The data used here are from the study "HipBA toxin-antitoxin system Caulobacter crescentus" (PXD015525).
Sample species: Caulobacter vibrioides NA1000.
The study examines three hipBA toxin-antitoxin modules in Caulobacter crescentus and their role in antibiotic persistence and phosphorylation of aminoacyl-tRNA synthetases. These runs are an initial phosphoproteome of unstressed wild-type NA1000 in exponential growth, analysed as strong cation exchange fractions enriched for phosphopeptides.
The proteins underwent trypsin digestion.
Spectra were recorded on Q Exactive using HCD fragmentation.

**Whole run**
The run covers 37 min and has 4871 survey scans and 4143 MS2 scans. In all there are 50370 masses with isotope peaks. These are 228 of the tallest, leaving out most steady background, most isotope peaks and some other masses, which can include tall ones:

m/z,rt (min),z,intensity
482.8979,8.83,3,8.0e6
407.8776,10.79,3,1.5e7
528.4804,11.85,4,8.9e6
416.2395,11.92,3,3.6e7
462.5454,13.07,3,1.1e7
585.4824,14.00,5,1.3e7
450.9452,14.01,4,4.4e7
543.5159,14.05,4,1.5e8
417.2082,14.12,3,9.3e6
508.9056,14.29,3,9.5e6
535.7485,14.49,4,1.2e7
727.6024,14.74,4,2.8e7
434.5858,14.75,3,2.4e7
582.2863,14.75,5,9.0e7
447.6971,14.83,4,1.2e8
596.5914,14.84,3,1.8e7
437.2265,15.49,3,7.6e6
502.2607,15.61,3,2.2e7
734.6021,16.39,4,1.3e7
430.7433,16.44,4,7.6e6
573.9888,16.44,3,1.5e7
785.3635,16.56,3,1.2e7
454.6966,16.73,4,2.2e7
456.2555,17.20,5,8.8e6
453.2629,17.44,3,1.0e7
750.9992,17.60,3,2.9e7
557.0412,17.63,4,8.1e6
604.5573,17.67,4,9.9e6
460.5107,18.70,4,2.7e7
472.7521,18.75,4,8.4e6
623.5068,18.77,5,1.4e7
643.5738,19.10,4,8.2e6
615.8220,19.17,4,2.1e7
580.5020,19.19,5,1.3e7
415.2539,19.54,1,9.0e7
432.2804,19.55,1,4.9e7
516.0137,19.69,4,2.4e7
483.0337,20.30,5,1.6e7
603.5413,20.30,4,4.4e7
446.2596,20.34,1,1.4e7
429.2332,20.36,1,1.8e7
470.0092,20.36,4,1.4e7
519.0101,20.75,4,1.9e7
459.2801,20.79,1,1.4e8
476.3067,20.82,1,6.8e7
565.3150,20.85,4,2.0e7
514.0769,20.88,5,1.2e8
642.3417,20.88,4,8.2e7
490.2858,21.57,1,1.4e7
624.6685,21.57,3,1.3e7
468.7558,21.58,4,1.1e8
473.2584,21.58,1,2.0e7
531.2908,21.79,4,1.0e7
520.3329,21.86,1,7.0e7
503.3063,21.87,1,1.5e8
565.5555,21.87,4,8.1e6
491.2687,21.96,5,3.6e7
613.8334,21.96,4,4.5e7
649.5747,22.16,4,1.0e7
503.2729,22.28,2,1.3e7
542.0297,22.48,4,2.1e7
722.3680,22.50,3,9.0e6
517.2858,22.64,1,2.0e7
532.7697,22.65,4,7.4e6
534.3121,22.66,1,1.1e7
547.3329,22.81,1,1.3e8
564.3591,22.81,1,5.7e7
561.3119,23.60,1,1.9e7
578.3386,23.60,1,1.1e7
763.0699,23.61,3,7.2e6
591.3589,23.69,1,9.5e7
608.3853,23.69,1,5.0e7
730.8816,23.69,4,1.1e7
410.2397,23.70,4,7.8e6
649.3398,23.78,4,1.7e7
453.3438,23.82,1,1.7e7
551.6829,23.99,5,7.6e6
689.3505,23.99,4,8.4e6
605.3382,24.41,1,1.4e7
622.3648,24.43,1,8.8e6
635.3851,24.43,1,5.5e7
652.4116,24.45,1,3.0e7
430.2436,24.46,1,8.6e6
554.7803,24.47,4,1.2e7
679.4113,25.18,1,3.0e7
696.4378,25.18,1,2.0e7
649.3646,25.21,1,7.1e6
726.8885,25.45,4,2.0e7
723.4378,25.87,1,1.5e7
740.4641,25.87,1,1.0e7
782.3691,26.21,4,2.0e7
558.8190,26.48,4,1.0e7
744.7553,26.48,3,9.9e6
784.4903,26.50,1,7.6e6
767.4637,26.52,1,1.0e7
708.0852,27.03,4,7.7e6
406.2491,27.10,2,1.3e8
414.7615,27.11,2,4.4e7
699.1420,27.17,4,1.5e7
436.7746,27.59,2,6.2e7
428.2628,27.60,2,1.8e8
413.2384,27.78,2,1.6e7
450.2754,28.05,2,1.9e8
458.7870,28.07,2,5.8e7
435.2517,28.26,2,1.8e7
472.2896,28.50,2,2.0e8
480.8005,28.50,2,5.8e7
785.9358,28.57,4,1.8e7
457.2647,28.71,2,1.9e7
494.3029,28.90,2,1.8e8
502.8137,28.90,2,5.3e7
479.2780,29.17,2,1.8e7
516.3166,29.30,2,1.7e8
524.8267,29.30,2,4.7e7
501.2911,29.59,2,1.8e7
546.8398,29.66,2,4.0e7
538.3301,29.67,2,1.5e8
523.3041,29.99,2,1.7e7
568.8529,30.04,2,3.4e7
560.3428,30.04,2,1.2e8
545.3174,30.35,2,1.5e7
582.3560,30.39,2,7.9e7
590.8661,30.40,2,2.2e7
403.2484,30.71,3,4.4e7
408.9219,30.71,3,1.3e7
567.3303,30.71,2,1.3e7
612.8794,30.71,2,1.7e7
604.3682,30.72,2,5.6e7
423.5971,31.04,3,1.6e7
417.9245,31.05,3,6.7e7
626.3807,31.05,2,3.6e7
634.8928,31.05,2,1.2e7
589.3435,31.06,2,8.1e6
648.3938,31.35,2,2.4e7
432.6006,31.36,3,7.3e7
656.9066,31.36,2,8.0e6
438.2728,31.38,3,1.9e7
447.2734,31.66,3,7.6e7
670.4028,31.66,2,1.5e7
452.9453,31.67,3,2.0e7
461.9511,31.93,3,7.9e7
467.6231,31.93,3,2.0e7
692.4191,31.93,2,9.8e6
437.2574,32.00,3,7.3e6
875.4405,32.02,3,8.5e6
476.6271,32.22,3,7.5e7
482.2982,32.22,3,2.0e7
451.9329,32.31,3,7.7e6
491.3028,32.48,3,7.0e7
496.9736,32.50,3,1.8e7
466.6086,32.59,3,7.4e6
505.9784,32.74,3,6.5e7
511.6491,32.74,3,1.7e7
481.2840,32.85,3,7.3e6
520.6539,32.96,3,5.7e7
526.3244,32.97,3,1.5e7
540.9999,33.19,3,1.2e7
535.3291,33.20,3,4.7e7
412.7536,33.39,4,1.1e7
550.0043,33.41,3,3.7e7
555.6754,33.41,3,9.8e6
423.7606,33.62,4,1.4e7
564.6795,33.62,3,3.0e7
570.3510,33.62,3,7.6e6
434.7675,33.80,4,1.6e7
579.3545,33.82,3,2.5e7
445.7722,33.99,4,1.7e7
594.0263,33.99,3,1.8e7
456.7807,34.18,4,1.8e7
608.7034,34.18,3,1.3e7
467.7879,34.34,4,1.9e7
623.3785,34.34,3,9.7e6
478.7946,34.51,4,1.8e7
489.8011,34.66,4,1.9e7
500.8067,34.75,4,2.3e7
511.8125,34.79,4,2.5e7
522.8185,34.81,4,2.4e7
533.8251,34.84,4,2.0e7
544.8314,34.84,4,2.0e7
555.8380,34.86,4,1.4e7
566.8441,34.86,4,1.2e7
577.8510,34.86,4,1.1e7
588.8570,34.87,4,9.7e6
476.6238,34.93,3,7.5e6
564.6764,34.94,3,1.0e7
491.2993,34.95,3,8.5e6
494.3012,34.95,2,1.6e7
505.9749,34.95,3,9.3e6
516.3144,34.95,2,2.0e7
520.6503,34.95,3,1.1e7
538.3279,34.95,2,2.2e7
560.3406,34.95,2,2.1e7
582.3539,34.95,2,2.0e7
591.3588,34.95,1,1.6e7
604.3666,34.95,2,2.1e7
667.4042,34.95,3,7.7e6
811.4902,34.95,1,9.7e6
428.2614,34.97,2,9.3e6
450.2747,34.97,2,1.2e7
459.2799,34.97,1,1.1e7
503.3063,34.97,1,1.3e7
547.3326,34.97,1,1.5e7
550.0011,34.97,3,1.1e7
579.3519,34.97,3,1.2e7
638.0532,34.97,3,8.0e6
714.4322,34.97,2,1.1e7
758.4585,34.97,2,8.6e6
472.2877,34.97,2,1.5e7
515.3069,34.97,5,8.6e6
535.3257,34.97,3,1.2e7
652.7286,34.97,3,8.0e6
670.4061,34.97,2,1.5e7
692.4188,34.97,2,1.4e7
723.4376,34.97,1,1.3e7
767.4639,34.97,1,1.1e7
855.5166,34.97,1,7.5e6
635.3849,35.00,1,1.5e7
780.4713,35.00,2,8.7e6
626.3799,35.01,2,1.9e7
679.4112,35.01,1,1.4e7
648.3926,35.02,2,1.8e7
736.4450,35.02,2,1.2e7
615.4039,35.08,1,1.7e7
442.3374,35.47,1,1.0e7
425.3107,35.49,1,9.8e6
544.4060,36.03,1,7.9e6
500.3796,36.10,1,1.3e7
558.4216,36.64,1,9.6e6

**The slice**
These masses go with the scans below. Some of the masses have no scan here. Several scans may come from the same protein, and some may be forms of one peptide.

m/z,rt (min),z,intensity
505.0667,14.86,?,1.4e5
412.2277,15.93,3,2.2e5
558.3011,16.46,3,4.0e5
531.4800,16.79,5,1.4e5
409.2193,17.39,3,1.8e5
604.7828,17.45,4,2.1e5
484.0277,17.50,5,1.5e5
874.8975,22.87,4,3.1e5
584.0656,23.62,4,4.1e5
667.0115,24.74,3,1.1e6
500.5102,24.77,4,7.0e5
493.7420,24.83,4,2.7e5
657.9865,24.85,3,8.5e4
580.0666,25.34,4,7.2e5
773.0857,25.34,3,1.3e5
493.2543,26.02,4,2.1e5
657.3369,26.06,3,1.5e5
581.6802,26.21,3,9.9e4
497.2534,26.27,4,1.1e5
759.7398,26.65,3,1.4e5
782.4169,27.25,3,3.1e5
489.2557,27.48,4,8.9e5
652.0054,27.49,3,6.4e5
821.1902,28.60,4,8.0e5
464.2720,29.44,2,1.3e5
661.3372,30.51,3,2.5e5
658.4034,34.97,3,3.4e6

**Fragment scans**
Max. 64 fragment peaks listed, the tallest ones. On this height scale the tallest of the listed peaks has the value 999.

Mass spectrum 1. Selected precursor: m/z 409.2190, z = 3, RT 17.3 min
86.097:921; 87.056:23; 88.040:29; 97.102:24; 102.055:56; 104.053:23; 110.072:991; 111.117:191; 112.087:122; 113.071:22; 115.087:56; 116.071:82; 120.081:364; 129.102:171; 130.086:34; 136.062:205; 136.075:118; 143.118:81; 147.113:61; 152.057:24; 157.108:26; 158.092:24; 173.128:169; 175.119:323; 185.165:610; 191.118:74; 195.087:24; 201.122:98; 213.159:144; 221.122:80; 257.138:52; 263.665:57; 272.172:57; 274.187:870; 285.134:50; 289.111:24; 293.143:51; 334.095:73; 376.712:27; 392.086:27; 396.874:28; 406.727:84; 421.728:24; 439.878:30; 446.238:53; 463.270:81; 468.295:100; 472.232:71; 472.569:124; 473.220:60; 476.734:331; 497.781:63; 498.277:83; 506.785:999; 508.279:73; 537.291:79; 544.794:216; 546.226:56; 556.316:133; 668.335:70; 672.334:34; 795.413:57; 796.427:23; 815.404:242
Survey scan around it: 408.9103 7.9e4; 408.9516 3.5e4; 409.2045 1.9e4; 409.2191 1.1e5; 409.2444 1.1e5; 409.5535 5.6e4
Possible peptides:
1. HFRLPEGDVR (0.99)
Ions assigned: [(86.097, "imm. L/I"), (88.040, "imm. D"), (102.055, "imm. E"), (110.072, "imm. H"), (112.087, "imm. R-NH3"), (120.081, "imm. F"), (157.108, "y1-H2O"), (158.092, "y1-NH3"), (175.119, "y1"), (221.122, "b3++"), (257.138, "a2"), (274.187, "y2"), (285.134, "b2"), (446.238, "y4"), (476.734, "b8++"), (537.291, "b4-NH3"), (544.794, "y9++"), (672.334, "y6")]

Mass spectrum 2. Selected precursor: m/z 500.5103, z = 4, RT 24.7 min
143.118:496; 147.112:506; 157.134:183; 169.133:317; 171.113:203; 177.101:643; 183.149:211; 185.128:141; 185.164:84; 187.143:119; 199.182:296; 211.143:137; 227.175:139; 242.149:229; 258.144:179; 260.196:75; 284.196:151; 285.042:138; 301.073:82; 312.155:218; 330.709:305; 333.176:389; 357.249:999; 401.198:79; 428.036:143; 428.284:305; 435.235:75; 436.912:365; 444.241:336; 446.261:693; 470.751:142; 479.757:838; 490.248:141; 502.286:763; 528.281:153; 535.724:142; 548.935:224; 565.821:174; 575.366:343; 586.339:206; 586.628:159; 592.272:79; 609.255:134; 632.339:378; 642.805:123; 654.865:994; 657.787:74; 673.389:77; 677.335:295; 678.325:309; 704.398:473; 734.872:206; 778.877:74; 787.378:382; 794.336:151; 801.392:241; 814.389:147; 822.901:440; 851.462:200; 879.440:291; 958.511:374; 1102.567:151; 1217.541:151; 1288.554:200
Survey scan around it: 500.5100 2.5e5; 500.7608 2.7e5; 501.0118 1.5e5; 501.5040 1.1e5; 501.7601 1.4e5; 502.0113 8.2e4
Possible peptides:
1. AGILAGYHNHNFEFAPLK (0.99)
Ions assigned: [(147.112, "y1"), (242.149, "b3"), (260.196, "y2"), (284.196, "int(GIL)"), (357.249, "y3"), (428.284, "y4"), (548.935, "y14+++"), (586.628, "y15+++"), (677.335, "y11++"), (704.398, "y6"), (787.378, "y13++"), (814.389, "y14-NH3++"), (822.901, "y14++"), (851.462, "y7"), (879.440, "y15++"), (1102.567, "y9")]

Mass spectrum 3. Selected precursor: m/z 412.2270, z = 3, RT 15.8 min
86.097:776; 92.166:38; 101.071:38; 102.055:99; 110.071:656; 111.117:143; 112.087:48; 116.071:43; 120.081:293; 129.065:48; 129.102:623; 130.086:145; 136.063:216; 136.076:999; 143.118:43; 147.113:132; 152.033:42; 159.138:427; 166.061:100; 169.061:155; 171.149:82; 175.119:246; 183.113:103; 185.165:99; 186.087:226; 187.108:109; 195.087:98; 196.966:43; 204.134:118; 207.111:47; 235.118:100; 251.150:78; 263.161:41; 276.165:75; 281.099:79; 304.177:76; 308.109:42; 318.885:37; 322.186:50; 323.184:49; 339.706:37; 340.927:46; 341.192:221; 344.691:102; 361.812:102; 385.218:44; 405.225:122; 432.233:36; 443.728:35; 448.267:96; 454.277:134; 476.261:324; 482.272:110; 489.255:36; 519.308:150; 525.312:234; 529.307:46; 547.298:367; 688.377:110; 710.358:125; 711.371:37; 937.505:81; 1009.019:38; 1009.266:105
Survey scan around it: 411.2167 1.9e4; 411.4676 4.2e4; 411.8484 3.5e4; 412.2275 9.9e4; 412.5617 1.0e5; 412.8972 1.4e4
Possible peptides:
1. RFTAAYALHGK (0.99)
Ions assigned: [(86.097, "imm. L/I"), (110.071, "imm. H"), (112.087, "imm. R-NH3"), (120.081, "imm. F"), (129.102, "y1-H2O"), (130.086, "y1-NH3"), (136.076, "imm. Y"), (147.113, "y1"), (187.108, "y2-NH3"), (195.087, "int(HG)"), (204.134, "y2"), (251.150, "int(LH)"), (263.161, "y5++"), (304.177, "b2"), (322.186, "int(ALH)"), (323.184, "y3-H2O"), (341.192, "y3"), (344.691, "y6++"), (405.225, "b3"), (448.267, "a4"), (454.277, "y4"), (476.261, "b4"), (525.312, "y5"), (547.298, "b5"), (688.377, "y6"), (710.358, "b6")]

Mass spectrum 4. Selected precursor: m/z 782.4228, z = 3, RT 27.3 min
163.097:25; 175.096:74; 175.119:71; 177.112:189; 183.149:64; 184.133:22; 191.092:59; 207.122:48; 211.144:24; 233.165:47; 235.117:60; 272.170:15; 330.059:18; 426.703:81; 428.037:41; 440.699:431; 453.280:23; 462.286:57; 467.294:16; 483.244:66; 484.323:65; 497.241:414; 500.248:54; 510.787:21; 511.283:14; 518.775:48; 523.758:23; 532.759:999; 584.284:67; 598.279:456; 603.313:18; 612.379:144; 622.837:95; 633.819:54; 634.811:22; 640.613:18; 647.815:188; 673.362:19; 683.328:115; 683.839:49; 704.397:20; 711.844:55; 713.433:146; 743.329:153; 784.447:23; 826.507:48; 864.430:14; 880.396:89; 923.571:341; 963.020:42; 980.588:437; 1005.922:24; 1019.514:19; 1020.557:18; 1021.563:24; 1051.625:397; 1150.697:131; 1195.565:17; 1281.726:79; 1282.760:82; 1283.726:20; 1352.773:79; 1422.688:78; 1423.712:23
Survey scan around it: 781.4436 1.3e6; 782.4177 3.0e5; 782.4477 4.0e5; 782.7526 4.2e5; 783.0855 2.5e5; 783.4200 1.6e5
Possible peptides:
1. (fo)-SRIDGGEHLAMVAGPLTGAPLVR (0.50)
2. S(fo)RIDGGEHLAMVAGPLTGAPLVR (0.10)
3. something else (0.40)
The peaks do not settle the modification site.
Ions assigned for the leading candidate: [(175.119, "y1"), (183.149, "int(PL-CO)"), (211.144, "int(PL)"), (440.699, "b8++"), (453.280, "y9-H2O++"), (462.286, "y9++"), (467.294, "y4-NH3"), (484.323, "y4"), (497.241, "b9++"), (500.248, "b4"), (523.758, "b10-H2O++"), (532.759, "b10++"), (598.279, "b11++"), (612.379, "y6"), (647.815, "b12++"), (683.328, "b13++"), (711.844, "b14++"), (713.433, "y7"), (743.329, "b7"), (826.507, "y8"), (880.396, "b8"), (923.571, "y9"), (980.588, "y10"), (1051.625, "y11"), (1150.697, "y12"), (1195.565, "b11"), (1281.726, "y13"), (1352.773, "y14"), (1422.688, "b14")]

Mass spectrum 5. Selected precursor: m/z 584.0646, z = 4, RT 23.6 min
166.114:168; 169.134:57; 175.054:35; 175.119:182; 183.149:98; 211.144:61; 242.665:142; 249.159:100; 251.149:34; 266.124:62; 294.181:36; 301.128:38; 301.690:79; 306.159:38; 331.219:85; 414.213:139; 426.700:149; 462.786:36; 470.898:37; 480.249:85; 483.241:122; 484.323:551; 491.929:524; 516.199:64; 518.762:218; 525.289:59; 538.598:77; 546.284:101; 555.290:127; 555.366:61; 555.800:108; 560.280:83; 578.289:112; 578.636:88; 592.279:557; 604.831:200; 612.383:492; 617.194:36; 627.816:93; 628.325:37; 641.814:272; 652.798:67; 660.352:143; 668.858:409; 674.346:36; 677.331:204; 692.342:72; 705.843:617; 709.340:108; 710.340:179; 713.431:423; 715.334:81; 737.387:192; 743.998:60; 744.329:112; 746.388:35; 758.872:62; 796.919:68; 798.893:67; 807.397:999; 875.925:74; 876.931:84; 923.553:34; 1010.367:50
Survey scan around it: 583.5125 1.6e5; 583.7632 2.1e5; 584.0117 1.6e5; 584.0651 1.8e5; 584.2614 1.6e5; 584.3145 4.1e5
Possible peptides:
1. SRIDGGEHLAM(ox)VAGPLTGAPLVR (0.99)
Ions assigned: [(175.119, "y1"), (183.149, "int(PL-CO)"), (211.144, "int(PL)"), (242.665, "y4++"), (251.149, "int(HL)"), (426.700, "b8++"), (470.898, "b14+++"), (483.241, "b9++"), (484.323, "y4"), (518.762, "b10++"), (555.366, "y5"), (592.279, "b11++"), (612.383, "y6"), (641.814, "b12++"), (677.331, "b13++"), (705.843, "b14++"), (713.431, "y7"), (715.334, "b7")]

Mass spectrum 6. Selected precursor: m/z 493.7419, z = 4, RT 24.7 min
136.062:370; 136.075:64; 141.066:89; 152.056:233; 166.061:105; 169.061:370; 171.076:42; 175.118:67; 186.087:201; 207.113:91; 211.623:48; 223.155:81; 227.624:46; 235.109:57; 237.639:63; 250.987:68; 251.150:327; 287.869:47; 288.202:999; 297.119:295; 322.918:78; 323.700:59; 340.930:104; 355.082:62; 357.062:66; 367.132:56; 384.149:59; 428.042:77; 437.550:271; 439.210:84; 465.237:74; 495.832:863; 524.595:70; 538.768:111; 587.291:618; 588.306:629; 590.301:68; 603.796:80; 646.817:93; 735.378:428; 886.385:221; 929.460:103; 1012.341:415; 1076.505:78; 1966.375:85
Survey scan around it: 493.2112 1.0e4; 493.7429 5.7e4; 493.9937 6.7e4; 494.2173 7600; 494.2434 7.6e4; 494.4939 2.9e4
Possible peptides:
1. EGQSFIHPFGHFGQDLR (0.99)
Ions assigned: [(169.061, "b2-H2O"), (175.118, "y1"), (186.087, "int(GQ)"), (207.113, "int(SF-CO)"), (223.155, "int(IH-CO)"), (235.109, "int(SF)"), (251.150, "int(IH)"), (288.202, "y2"), (297.119, "b3-H2O"), (384.149, "b4-H2O"), (437.550, "y11+++"), (439.210, "int(HPFG)"), (465.237, "y8++"), (538.768, "y9++"), (587.291, "y10++"), (588.306, "y5"), (646.817, "y11-H2O++"), (735.378, "y6"), (929.460, "y8")]

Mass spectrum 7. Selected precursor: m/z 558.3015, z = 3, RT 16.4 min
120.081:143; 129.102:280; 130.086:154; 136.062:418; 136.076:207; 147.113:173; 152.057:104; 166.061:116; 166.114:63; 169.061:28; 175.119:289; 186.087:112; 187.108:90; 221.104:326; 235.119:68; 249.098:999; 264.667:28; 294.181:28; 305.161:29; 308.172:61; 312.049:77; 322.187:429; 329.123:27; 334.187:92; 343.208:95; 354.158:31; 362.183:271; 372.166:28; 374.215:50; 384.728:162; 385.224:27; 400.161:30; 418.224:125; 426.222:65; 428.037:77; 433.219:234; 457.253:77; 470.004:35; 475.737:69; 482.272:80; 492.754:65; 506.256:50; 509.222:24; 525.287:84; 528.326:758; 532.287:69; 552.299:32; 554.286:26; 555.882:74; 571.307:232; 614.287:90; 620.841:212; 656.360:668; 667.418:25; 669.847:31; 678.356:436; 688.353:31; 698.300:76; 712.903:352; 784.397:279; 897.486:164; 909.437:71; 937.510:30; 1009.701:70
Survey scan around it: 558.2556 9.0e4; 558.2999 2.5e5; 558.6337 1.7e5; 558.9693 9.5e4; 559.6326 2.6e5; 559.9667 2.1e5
Possible peptides:
1. (pyro)-QHIAVLDRNDPQKR (0.99)
Ions assigned: [(175.119, "y1"), (221.104, "a2"), (249.098, "b2"), (264.667, "y4++"), (322.187, "int(HIA)"), (334.187, "a3"), (362.183, "b3"), (433.219, "b4"), (457.253, "y7++"), (506.256, "y8-NH3++"), (528.326, "y4"), (532.287, "b5"), (552.299, "p-H2O+++"), (571.307, "y9++"), (620.841, "y10++"), (656.360, "y11++"), (712.903, "y12++")]

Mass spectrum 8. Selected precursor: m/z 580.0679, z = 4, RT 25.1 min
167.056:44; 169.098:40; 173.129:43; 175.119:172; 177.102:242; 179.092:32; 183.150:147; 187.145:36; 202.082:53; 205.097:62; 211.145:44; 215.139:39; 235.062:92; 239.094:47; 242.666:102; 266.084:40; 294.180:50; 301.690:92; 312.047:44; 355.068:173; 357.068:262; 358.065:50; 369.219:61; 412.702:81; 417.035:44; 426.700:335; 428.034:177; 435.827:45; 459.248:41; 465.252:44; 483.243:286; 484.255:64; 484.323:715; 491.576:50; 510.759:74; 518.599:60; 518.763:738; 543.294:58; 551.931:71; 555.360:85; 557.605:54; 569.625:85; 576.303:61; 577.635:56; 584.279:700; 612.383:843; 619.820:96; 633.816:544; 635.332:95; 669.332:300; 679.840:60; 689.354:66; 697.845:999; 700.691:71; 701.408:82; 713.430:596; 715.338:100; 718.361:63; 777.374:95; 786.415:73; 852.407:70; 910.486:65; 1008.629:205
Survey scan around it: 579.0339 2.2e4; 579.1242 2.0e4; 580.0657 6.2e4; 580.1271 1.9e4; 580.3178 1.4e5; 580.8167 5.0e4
Against scan 5, the neutral mass is about 15.99 Da lighter. Shared peaks include scan 5's b9++, b10++, y1, y4, y4++, y5, y6 and y7. Moved by the same mass, divided by the ion's charge: that scan's b11++ to 584.279, b12++ to 633.816, b13++ to 669.332, b14++ to 697.845.
Possible peptides:
1. SRIDGGEHLAMVAGPLTGAPLVR (0.99)
Ions assigned: [(169.098, "int(AP)"), (175.119, "y1"), (183.150, "int(PL-CO)"), (187.145, "int(LT-CO)"), (211.145, "int(PL)"), (215.139, "int(LT)"), (242.666, "y4++"), (426.700, "b8++"), (483.243, "b9++"), (484.323, "y4"), (518.763, "b10++"), (555.360, "y5"), (584.279, "b11++"), (612.383, "y6"), (633.816, "b12++"), (669.332, "b13++"), (697.845, "b14++"), (713.430, "y7"), (715.338, "b7"), (852.407, "b8")]

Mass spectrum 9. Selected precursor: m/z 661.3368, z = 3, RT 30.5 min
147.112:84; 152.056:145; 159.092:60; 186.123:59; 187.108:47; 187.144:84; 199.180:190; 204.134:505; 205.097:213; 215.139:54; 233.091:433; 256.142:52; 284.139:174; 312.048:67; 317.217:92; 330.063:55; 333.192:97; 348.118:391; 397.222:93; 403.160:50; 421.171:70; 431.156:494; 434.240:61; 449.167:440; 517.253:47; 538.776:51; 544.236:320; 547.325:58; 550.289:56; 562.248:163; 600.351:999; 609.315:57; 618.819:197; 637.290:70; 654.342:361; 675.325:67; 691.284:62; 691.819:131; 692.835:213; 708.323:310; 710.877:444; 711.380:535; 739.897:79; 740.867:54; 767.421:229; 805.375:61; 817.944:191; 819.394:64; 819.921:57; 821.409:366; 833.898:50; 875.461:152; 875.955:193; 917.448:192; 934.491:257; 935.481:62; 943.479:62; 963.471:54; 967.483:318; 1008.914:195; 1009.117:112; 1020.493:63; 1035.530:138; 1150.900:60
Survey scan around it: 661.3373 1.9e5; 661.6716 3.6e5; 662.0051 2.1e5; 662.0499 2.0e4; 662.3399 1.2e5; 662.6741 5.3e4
Possible peptides:
1. (fo)-GFDTLLAHRPMDPWLGK (0.90)
Ions assigned: [(147.112, "y1"), (159.092, "imm. W"), (186.123, "y2-H2O"), (187.108, "y2-NH3"), (187.144, "int(TL-CO)"), (204.134, "y2"), (205.097, "a2"), (215.139, "int(TL)"), (233.091, "b2"), (256.142, "int(PW-CO)"), (284.139, "int(PW)"), (317.217, "y3"), (348.118, "b3"), (397.222, "int(PWL)"), (421.171, "a4"), (431.156, "b4-H2O"), (449.167, "b4"), (544.236, "b5-H2O"), (550.289, "y9++"), (562.248, "b5"), (600.351, "y5"), (618.819, "y10++"), (654.342, "y11++"), (675.325, "b6"), (691.819, "b12++"), (710.877, "y12++"), (711.380, "y12++ isotope"), (767.421, "y13++"), (817.944, "y14++"), (875.461, "y15++"), (875.955, "y15++ isotope"), (943.479, "y8")]

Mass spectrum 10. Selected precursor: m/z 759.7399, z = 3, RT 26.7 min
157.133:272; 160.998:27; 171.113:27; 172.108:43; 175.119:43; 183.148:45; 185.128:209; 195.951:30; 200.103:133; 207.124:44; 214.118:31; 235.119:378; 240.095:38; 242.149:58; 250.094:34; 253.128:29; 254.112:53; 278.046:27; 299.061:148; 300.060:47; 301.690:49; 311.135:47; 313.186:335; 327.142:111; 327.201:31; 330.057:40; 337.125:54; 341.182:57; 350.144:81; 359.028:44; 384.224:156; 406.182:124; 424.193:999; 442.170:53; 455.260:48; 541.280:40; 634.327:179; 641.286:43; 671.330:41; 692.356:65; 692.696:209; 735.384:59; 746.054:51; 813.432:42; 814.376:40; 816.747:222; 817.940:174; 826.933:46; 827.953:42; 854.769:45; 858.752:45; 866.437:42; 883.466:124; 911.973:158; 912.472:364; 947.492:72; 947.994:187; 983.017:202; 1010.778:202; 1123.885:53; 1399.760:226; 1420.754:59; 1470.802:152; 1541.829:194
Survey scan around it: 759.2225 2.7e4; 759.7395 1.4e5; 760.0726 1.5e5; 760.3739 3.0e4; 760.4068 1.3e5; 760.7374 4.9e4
Possible peptides:
1. ALQAAGMTITTIRDVTPIPHNG (0.99)
Ions assigned: [(157.133, "a2"), (172.108, "int(QA-CO)"), (185.128, "b2"), (200.103, "int(QA)"), (207.124, "int(PH-CO)"), (235.119, "int(PH)"), (242.149, "int(LQ)"), (313.186, "b3"), (327.142, "y3"), (384.224, "b4"), (406.182, "y4-H2O"), (424.193, "y4"), (455.260, "b5"), (634.327, "y6"), (735.384, "y7"), (813.432, "b16-H2O++"), (817.940, "y15++"), (883.466, "y16++"), (911.973, "y17++"), (947.492, "y18++"), (983.017, "y19++"), (1420.754, "y13")]

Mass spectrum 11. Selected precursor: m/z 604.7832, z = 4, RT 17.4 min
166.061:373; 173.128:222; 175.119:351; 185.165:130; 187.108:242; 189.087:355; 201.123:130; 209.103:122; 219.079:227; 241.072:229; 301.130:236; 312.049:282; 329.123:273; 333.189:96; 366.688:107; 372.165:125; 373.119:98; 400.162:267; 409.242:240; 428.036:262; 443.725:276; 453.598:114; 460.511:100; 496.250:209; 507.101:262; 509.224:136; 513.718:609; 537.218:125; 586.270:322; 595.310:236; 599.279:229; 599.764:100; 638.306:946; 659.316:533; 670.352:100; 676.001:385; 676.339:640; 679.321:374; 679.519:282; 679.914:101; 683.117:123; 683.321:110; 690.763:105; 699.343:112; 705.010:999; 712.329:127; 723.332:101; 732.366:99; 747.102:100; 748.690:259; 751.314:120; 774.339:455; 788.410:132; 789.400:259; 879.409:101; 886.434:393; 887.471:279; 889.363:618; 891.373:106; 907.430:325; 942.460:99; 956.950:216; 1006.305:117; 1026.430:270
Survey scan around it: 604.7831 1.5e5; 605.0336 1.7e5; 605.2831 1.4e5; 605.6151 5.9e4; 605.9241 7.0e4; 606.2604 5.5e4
Possible peptides:
1. GDMSLVGPRPHATAHDDYYSAR (0.99)
Ions assigned: [(173.128, "int(SL-CO)"), (175.119, "y1"), (201.123, "int(SL)"), (209.103, "int(HA)"), (219.079, "int(MS)"), (333.189, "y3"), (373.119, "b4-H2O"), (496.250, "y4"), (513.718, "y8++"), (586.270, "y15+++"), (599.764, "y10++"), (638.306, "y17+++"), (659.316, "y5"), (676.001, "y18+++"), (676.339, "y18+++ isotope"), (705.010, "y19+++"), (748.690, "y20+++"), (774.339, "y6"), (879.409, "b17++"), (889.363, "y7"), (907.430, "y16++"), (956.950, "y17++"), (1026.430, "y8")]

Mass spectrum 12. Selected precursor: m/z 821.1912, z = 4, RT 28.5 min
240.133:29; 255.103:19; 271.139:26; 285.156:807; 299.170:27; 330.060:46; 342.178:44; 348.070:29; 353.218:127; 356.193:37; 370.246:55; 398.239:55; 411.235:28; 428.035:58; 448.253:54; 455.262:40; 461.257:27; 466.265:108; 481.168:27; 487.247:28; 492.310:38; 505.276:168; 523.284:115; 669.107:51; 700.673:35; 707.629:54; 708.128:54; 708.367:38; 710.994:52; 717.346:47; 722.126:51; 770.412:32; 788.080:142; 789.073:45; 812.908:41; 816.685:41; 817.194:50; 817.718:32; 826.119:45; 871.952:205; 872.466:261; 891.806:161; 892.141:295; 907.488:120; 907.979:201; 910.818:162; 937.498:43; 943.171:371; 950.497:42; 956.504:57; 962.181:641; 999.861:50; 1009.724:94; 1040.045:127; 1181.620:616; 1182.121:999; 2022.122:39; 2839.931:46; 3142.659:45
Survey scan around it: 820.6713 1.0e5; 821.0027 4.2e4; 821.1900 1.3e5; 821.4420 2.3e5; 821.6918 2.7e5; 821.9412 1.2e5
Possible peptides:
1. VNAIGPGPTLPSVHQAPGEFEAEAAGVLLQRR (0.90)
Ions assigned: [(285.156, "b3"), (299.170, "int(NAI)"), (356.193, "int(NAIG)"), (370.246, "a4"), (398.239, "b4"), (455.262, "b5"), (466.265, "int(PGPTL)"), (492.310, "y9++"), (770.412, "b16++"), (788.080, "y22+++"), (816.685, "p-H2O++++"), (871.952, "y16++"), (891.806, "y25+++"), (892.141, "y25+++ isotope"), (907.488, "y17++"), (910.818, "y26+++"), (943.171, "y27+++"), (962.181, "y28+++"), (999.861, "y29+++"), (1040.045, "y19++"), (1181.620, "y22++"), (1182.121, "y22++ isotope")]

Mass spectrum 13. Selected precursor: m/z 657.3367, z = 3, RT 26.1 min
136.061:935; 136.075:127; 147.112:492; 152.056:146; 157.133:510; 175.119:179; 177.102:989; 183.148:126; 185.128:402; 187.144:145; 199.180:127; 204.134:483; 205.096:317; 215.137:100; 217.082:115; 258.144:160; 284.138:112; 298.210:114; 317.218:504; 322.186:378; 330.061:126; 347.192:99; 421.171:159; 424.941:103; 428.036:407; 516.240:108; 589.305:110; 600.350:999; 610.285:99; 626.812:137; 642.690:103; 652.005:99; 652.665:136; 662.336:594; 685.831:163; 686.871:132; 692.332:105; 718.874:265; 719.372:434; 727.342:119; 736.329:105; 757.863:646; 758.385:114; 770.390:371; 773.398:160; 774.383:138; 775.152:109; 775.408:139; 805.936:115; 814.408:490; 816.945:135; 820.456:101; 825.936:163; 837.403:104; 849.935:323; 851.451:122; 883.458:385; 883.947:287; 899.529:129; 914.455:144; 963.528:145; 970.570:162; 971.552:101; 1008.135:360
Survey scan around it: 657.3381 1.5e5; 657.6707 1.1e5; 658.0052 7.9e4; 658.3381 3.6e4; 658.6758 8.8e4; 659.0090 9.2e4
Against scan 9, the neutral mass is about 12.00 Da lighter. Shared peaks include scan 9's y1, y2, y3 and y5. Shifted by that mass, divided by the ion's charge: that scan's b12++ to 685.831.
Possible peptides:
1. GFDTLLAHRPM(ox)DPWLGK (0.99)
Ions assigned: [(147.112, "y1"), (177.102, "a2"), (204.134, "y2"), (205.096, "b2"), (298.210, "int(LLA)"), (317.218, "y3"), (322.186, "int(LAH)"), (421.171, "b4"), (516.240, "b5-H2O"), (589.305, "y15+++"), (600.350, "y5"), (626.812, "y10++"), (662.336, "y11++"), (685.831, "b12++"), (718.874, "y12++"), (719.372, "y12++ isotope"), (775.408, "y13++"), (816.945, "y14-H2O++"), (825.936, "y14++"), (851.451, "y15-CH4SO++"), (883.458, "y15++"), (883.947, "b15++")]

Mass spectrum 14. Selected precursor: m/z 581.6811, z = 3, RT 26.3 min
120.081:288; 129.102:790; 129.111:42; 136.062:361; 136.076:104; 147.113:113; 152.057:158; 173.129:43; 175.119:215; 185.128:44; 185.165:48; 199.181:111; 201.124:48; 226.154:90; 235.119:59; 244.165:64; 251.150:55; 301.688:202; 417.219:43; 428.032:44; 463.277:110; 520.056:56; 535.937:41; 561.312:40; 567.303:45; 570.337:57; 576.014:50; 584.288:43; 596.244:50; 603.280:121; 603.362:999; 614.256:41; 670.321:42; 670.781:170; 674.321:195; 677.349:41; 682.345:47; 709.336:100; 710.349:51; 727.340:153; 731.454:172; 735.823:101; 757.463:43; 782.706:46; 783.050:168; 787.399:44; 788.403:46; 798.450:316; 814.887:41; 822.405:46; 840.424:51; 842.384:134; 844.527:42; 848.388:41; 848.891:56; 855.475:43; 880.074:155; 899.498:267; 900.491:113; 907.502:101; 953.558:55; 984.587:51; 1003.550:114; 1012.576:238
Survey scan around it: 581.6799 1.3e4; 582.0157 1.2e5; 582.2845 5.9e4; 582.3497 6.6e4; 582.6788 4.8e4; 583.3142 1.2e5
Possible peptides:
1. RINVSLDTLKPALFR (0.90)
Ions assigned: [(120.081, "imm. F"), (129.111, "a1"), (175.119, "y1"), (570.337, "b5"), (576.014, "p-NH3+++"), (603.362, "y5"), (731.454, "y6"), (798.450, "b7"), (844.527, "y7"), (899.498, "b8"), (984.587, "a9"), (1012.576, "b9")]

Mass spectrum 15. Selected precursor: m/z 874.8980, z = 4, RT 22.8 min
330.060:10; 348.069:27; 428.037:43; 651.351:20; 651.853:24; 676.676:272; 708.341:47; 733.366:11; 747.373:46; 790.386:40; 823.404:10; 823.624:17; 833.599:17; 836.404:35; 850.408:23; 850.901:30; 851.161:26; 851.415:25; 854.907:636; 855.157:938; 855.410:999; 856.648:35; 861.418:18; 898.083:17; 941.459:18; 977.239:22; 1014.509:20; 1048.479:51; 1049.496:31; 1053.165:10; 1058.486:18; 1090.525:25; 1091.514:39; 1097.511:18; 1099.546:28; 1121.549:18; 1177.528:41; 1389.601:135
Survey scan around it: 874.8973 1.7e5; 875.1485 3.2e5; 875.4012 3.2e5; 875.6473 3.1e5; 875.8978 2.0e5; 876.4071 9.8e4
Possible peptides:
1. AGNPRPDQPDEPDPAS(ph)CRPDRPMPVIAFAGDK (0.60)
2. something else (0.40)
Ions assigned: [(651.351, "y12++"), (651.853, "y12++ isotope"), (708.341, "b7"), (836.404, "b8"), (850.408, "p-H3PO4++++"), (1048.479, "b10"), (1053.165, "y28+++"), (1177.528, "b11"), (1389.601, "b13")]

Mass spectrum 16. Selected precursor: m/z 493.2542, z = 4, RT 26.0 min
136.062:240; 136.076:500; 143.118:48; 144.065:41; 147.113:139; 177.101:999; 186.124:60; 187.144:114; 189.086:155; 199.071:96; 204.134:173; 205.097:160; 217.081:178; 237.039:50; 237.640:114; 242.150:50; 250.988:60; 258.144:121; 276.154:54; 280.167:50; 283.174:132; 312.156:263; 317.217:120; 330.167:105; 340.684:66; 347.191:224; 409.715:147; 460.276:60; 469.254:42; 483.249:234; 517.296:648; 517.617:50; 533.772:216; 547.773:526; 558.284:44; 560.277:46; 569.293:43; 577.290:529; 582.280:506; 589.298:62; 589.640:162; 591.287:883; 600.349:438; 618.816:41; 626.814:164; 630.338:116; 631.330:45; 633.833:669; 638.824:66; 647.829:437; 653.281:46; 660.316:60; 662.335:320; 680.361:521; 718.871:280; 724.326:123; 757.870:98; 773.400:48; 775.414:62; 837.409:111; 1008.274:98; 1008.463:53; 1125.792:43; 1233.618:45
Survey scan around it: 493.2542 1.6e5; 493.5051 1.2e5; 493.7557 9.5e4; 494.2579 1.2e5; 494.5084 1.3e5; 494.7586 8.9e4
The same neutral mass as scan 13, in a different charge state and at about the same time. Shared peaks include that scan's y2, y3, y5, y10++, y11++, y12++, y13++ and y15+++.
Possible peptides:
1. GFDTLLAHRPM(ox)DPWLGK (0.99)
Ions assigned: [(147.113, "y1"), (177.101, "a2"), (186.124, "y2-H2O"), (204.134, "y2"), (205.097, "b2"), (312.156, "int(DTL-H2O)"), (317.217, "y3"), (330.167, "int(DTL)"), (558.284, "y9++"), (589.298, "y15+++"), (600.349, "y5"), (626.814, "y10++"), (630.338, "y11-CH4SO++"), (662.335, "y11++"), (718.871, "y12++"), (775.414, "y13++"), (837.409, "b8-H2O")]

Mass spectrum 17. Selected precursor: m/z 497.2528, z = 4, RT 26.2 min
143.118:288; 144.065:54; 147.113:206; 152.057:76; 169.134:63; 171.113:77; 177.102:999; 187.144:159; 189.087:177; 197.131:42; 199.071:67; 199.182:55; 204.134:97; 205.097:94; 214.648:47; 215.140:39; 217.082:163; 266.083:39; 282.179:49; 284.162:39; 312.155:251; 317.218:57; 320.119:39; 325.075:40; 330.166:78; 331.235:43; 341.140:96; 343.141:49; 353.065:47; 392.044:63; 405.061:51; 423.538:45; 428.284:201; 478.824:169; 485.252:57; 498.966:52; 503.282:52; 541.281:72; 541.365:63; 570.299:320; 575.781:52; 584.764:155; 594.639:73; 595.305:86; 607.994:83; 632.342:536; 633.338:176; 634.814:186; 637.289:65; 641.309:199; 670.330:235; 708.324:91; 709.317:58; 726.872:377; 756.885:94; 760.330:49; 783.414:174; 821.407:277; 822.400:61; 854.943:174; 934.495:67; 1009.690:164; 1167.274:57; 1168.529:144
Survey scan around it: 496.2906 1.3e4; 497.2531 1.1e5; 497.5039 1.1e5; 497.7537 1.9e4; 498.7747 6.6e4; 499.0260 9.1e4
Relative to scan 9, the neutral mass is about 3.99 Da heavier. Recurring here: scan 9's y1, y2 and y3.
Possible peptides:
1. GFDTLLAHRPMDPW(diox)LGK (0.85)
2. something else (0.15)
Ions assigned: [(147.113, "y1"), (177.102, "a2"), (204.134, "y2"), (205.097, "b2"), (312.155, "int(DTL-H2O)"), (317.218, "y3"), (320.119, "b3"), (330.166, "int(DTL)"), (423.538, "y10+++"), (594.639, "y15+++"), (632.342, "y5"), (634.814, "y10++"), (670.330, "y11++"), (726.872, "y12++"), (783.414, "y13++")]

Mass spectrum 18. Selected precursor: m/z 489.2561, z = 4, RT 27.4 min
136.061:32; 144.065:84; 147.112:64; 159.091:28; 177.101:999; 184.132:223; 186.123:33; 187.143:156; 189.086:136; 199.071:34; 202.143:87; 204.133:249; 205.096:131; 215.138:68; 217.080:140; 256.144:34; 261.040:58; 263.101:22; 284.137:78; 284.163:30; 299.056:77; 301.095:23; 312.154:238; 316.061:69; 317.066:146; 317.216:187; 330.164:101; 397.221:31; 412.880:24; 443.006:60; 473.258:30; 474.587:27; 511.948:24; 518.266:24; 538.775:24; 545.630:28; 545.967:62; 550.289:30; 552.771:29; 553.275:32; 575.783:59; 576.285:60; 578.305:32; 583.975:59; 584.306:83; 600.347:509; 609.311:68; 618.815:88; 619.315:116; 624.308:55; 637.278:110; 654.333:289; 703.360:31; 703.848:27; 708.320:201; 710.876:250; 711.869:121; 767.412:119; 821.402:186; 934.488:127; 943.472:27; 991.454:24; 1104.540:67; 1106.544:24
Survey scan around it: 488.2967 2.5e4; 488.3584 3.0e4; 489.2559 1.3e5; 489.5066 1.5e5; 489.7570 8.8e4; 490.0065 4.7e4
Relative to scan 16, this peptide measures about 15.99 Da lighter. Recurring here: scan 16's b2, y1, y2, y3 and y5. Moved by the same mass, divided by the ion's charge: that scan's y9++ to 550.289, y10++ to 618.815, y11++ to 654.333, y12++ to 710.876, y13++ to 767.412.
Possible peptides:
1. GFDTLLAHRPMDPWLGK (0.99)
Ions assigned: [(147.112, "y1"), (159.091, "imm. W"), (177.101, "a2"), (186.123, "y2-H2O"), (187.143, "int(TL-CO)"), (189.086, "int(DT-CO)"), (199.071, "int(DT-H2O)"), (204.133, "y2"), (205.096, "b2"), (215.138, "int(TL)"), (217.080, "int(DT)"), (256.144, "int(PW-CO)"), (263.101, "int(FD)"), (284.137, "int(PW)"), (312.154, "int(DTL-H2O)"), (317.216, "y3"), (330.164, "int(DTL)"), (397.221, "int(PWL)"), (412.880, "y10+++"), (511.948, "y13+++"), (545.630, "y14+++"), (550.289, "y9++"), (583.975, "y15+++"), (584.306, "y15+++ isotope"), (600.347, "y5"), (618.815, "y10++"), (619.315, "y10++ isotope"), (654.333, "y11++"), (710.876, "y12++"), (767.412, "y13++"), (943.472, "y8")]

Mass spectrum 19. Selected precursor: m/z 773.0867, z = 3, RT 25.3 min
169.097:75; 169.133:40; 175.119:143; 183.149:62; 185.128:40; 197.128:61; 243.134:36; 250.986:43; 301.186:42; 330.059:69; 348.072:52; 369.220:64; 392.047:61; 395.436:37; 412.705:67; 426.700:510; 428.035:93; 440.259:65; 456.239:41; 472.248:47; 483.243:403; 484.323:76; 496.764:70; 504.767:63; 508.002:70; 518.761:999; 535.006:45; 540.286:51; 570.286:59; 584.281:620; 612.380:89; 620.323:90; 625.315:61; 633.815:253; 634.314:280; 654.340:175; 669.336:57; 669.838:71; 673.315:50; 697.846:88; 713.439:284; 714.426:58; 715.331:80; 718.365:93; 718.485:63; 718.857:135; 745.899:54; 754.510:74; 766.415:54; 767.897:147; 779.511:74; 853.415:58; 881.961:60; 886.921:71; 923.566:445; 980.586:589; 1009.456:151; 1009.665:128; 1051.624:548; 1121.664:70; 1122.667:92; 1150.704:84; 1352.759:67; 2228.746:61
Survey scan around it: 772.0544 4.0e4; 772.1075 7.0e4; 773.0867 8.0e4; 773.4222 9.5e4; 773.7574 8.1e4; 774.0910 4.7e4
The same neutral mass as scan 8, in a different charge state and at about the same time. Shared peaks include scan 8's b11++, b12++, b13++, b14++, y1, y4, y6 and y7.
Possible peptides:
1. SRIDGGEHLAMVAGPLTGAPLVR (0.99)
Ions assigned: [(169.097, "int(AP)"), (175.119, "y1"), (185.128, "int(LA)"), (426.700, "b8++"), (472.248, "b4"), (483.243, "b9++"), (484.323, "y4"), (518.761, "b10++"), (584.281, "b11++"), (612.380, "y6"), (633.815, "b12++"), (634.314, "b12++ isotope"), (669.336, "b13++"), (669.838, "b13++ isotope"), (697.846, "b14++"), (713.439, "y7"), (715.331, "b7"), (923.566, "y9"), (980.586, "y10"), (1051.624, "y11"), (1150.704, "y12"), (1352.759, "y14")]

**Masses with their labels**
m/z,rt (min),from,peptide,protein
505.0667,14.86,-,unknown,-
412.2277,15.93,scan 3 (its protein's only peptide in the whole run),RFTAAYALHGK,Periplasmic protein (A0A0H3C5S3) (rests on one peptide)
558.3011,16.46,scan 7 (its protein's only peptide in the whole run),(pyro)-QHIAVLDRNDPQKR,abfA (rests on one peptide)
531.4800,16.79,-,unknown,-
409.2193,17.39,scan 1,HFRLPEGDVR,Methylcrotonyl-CoA carboxylase biotin-containing subunit (A0A0H3C9X8)
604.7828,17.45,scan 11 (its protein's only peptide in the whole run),GDMSLVGPRPHATAHDDYYSAR,pssY (rests on one peptide)
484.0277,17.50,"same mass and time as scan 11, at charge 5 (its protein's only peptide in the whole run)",GDMSLVGPRPHATAHDDYYSAR,pssY (rests on one peptide)
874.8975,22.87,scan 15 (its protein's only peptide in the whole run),AGNPRPDQPDEPDPAS(ph)CRPDRPMPVIAFAGDK (uncertain),"Poly(3-hydroxyalkanoate) depolymerase (A0A0H3C6K1), if the peptide is right (rests on one peptide)"
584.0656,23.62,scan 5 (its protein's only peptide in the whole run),SRIDGGEHLAM(ox)VAGPLTGAPLVR,ribA (rests on one peptide)
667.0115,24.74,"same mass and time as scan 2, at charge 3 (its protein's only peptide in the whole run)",AGILAGYHNHNFEFAPLK,Xylose isomerase family protein (A0A0H3C817) (rests on one peptide)
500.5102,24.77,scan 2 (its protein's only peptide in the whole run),AGILAGYHNHNFEFAPLK,Xylose isomerase family protein (A0A0H3C817) (rests on one peptide)
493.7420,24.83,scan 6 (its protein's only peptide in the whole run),EGQSFIHPFGHFGQDLR,Tryptophan halogenase superfamily protein (A0A0H3C6Y9) (rests on one peptide)
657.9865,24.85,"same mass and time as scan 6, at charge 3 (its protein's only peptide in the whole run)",EGQSFIHPFGHFGQDLR,Tryptophan halogenase superfamily protein (A0A0H3C6Y9) (rests on one peptide)
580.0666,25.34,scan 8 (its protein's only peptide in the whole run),SRIDGGEHLAMVAGPLTGAPLVR,ribA (rests on one peptide)
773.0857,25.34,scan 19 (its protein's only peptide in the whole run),SRIDGGEHLAMVAGPLTGAPLVR,ribA (rests on one peptide)
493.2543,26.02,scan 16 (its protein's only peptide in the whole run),GFDTLLAHRPM(ox)DPWLGK,Dihydroorotase (A0A0H3CAV9) (rests on one peptide)
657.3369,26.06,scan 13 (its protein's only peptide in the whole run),GFDTLLAHRPM(ox)DPWLGK,Dihydroorotase (A0A0H3CAV9) (rests on one peptide)
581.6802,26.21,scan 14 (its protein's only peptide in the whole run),RINVSLDTLKPALFR,moaA (rests on one peptide)
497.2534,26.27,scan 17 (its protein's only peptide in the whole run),GFDTLLAHRPMDPW(diox)LGK,Dihydroorotase (A0A0H3CAV9) (rests on one peptide)
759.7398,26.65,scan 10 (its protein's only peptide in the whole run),ALQAAGMTITTIRDVTPIPHNG,rpsK (rests on one peptide)
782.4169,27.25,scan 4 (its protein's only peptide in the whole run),(fo)-SRIDGGEHLAMVAGPLTGAPLVR (only a guess),"ribA, if the peptide is right (rests on one peptide)"
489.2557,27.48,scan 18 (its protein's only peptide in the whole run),GFDTLLAHRPMDPWLGK,Dihydroorotase (A0A0H3CAV9) (rests on one peptide)
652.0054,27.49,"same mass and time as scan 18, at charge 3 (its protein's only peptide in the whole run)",GFDTLLAHRPMDPWLGK,Dihydroorotase (A0A0H3CAV9) (rests on one peptide)
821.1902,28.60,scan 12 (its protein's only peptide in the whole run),VNAIGPGPTLPSVHQAPGEFEAEAAGVLLQRR,SDR pteridine reductase (A0A0H3C5D6) (rests on one peptide)
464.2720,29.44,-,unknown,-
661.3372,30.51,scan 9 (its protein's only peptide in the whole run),(fo)-GFDTLLAHRPMDPWLGK,Dihydroorotase (A0A0H3CAV9) (rests on one peptide)
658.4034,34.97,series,"probably an ethoxylated polymer, in a series with steps of C2H4O",-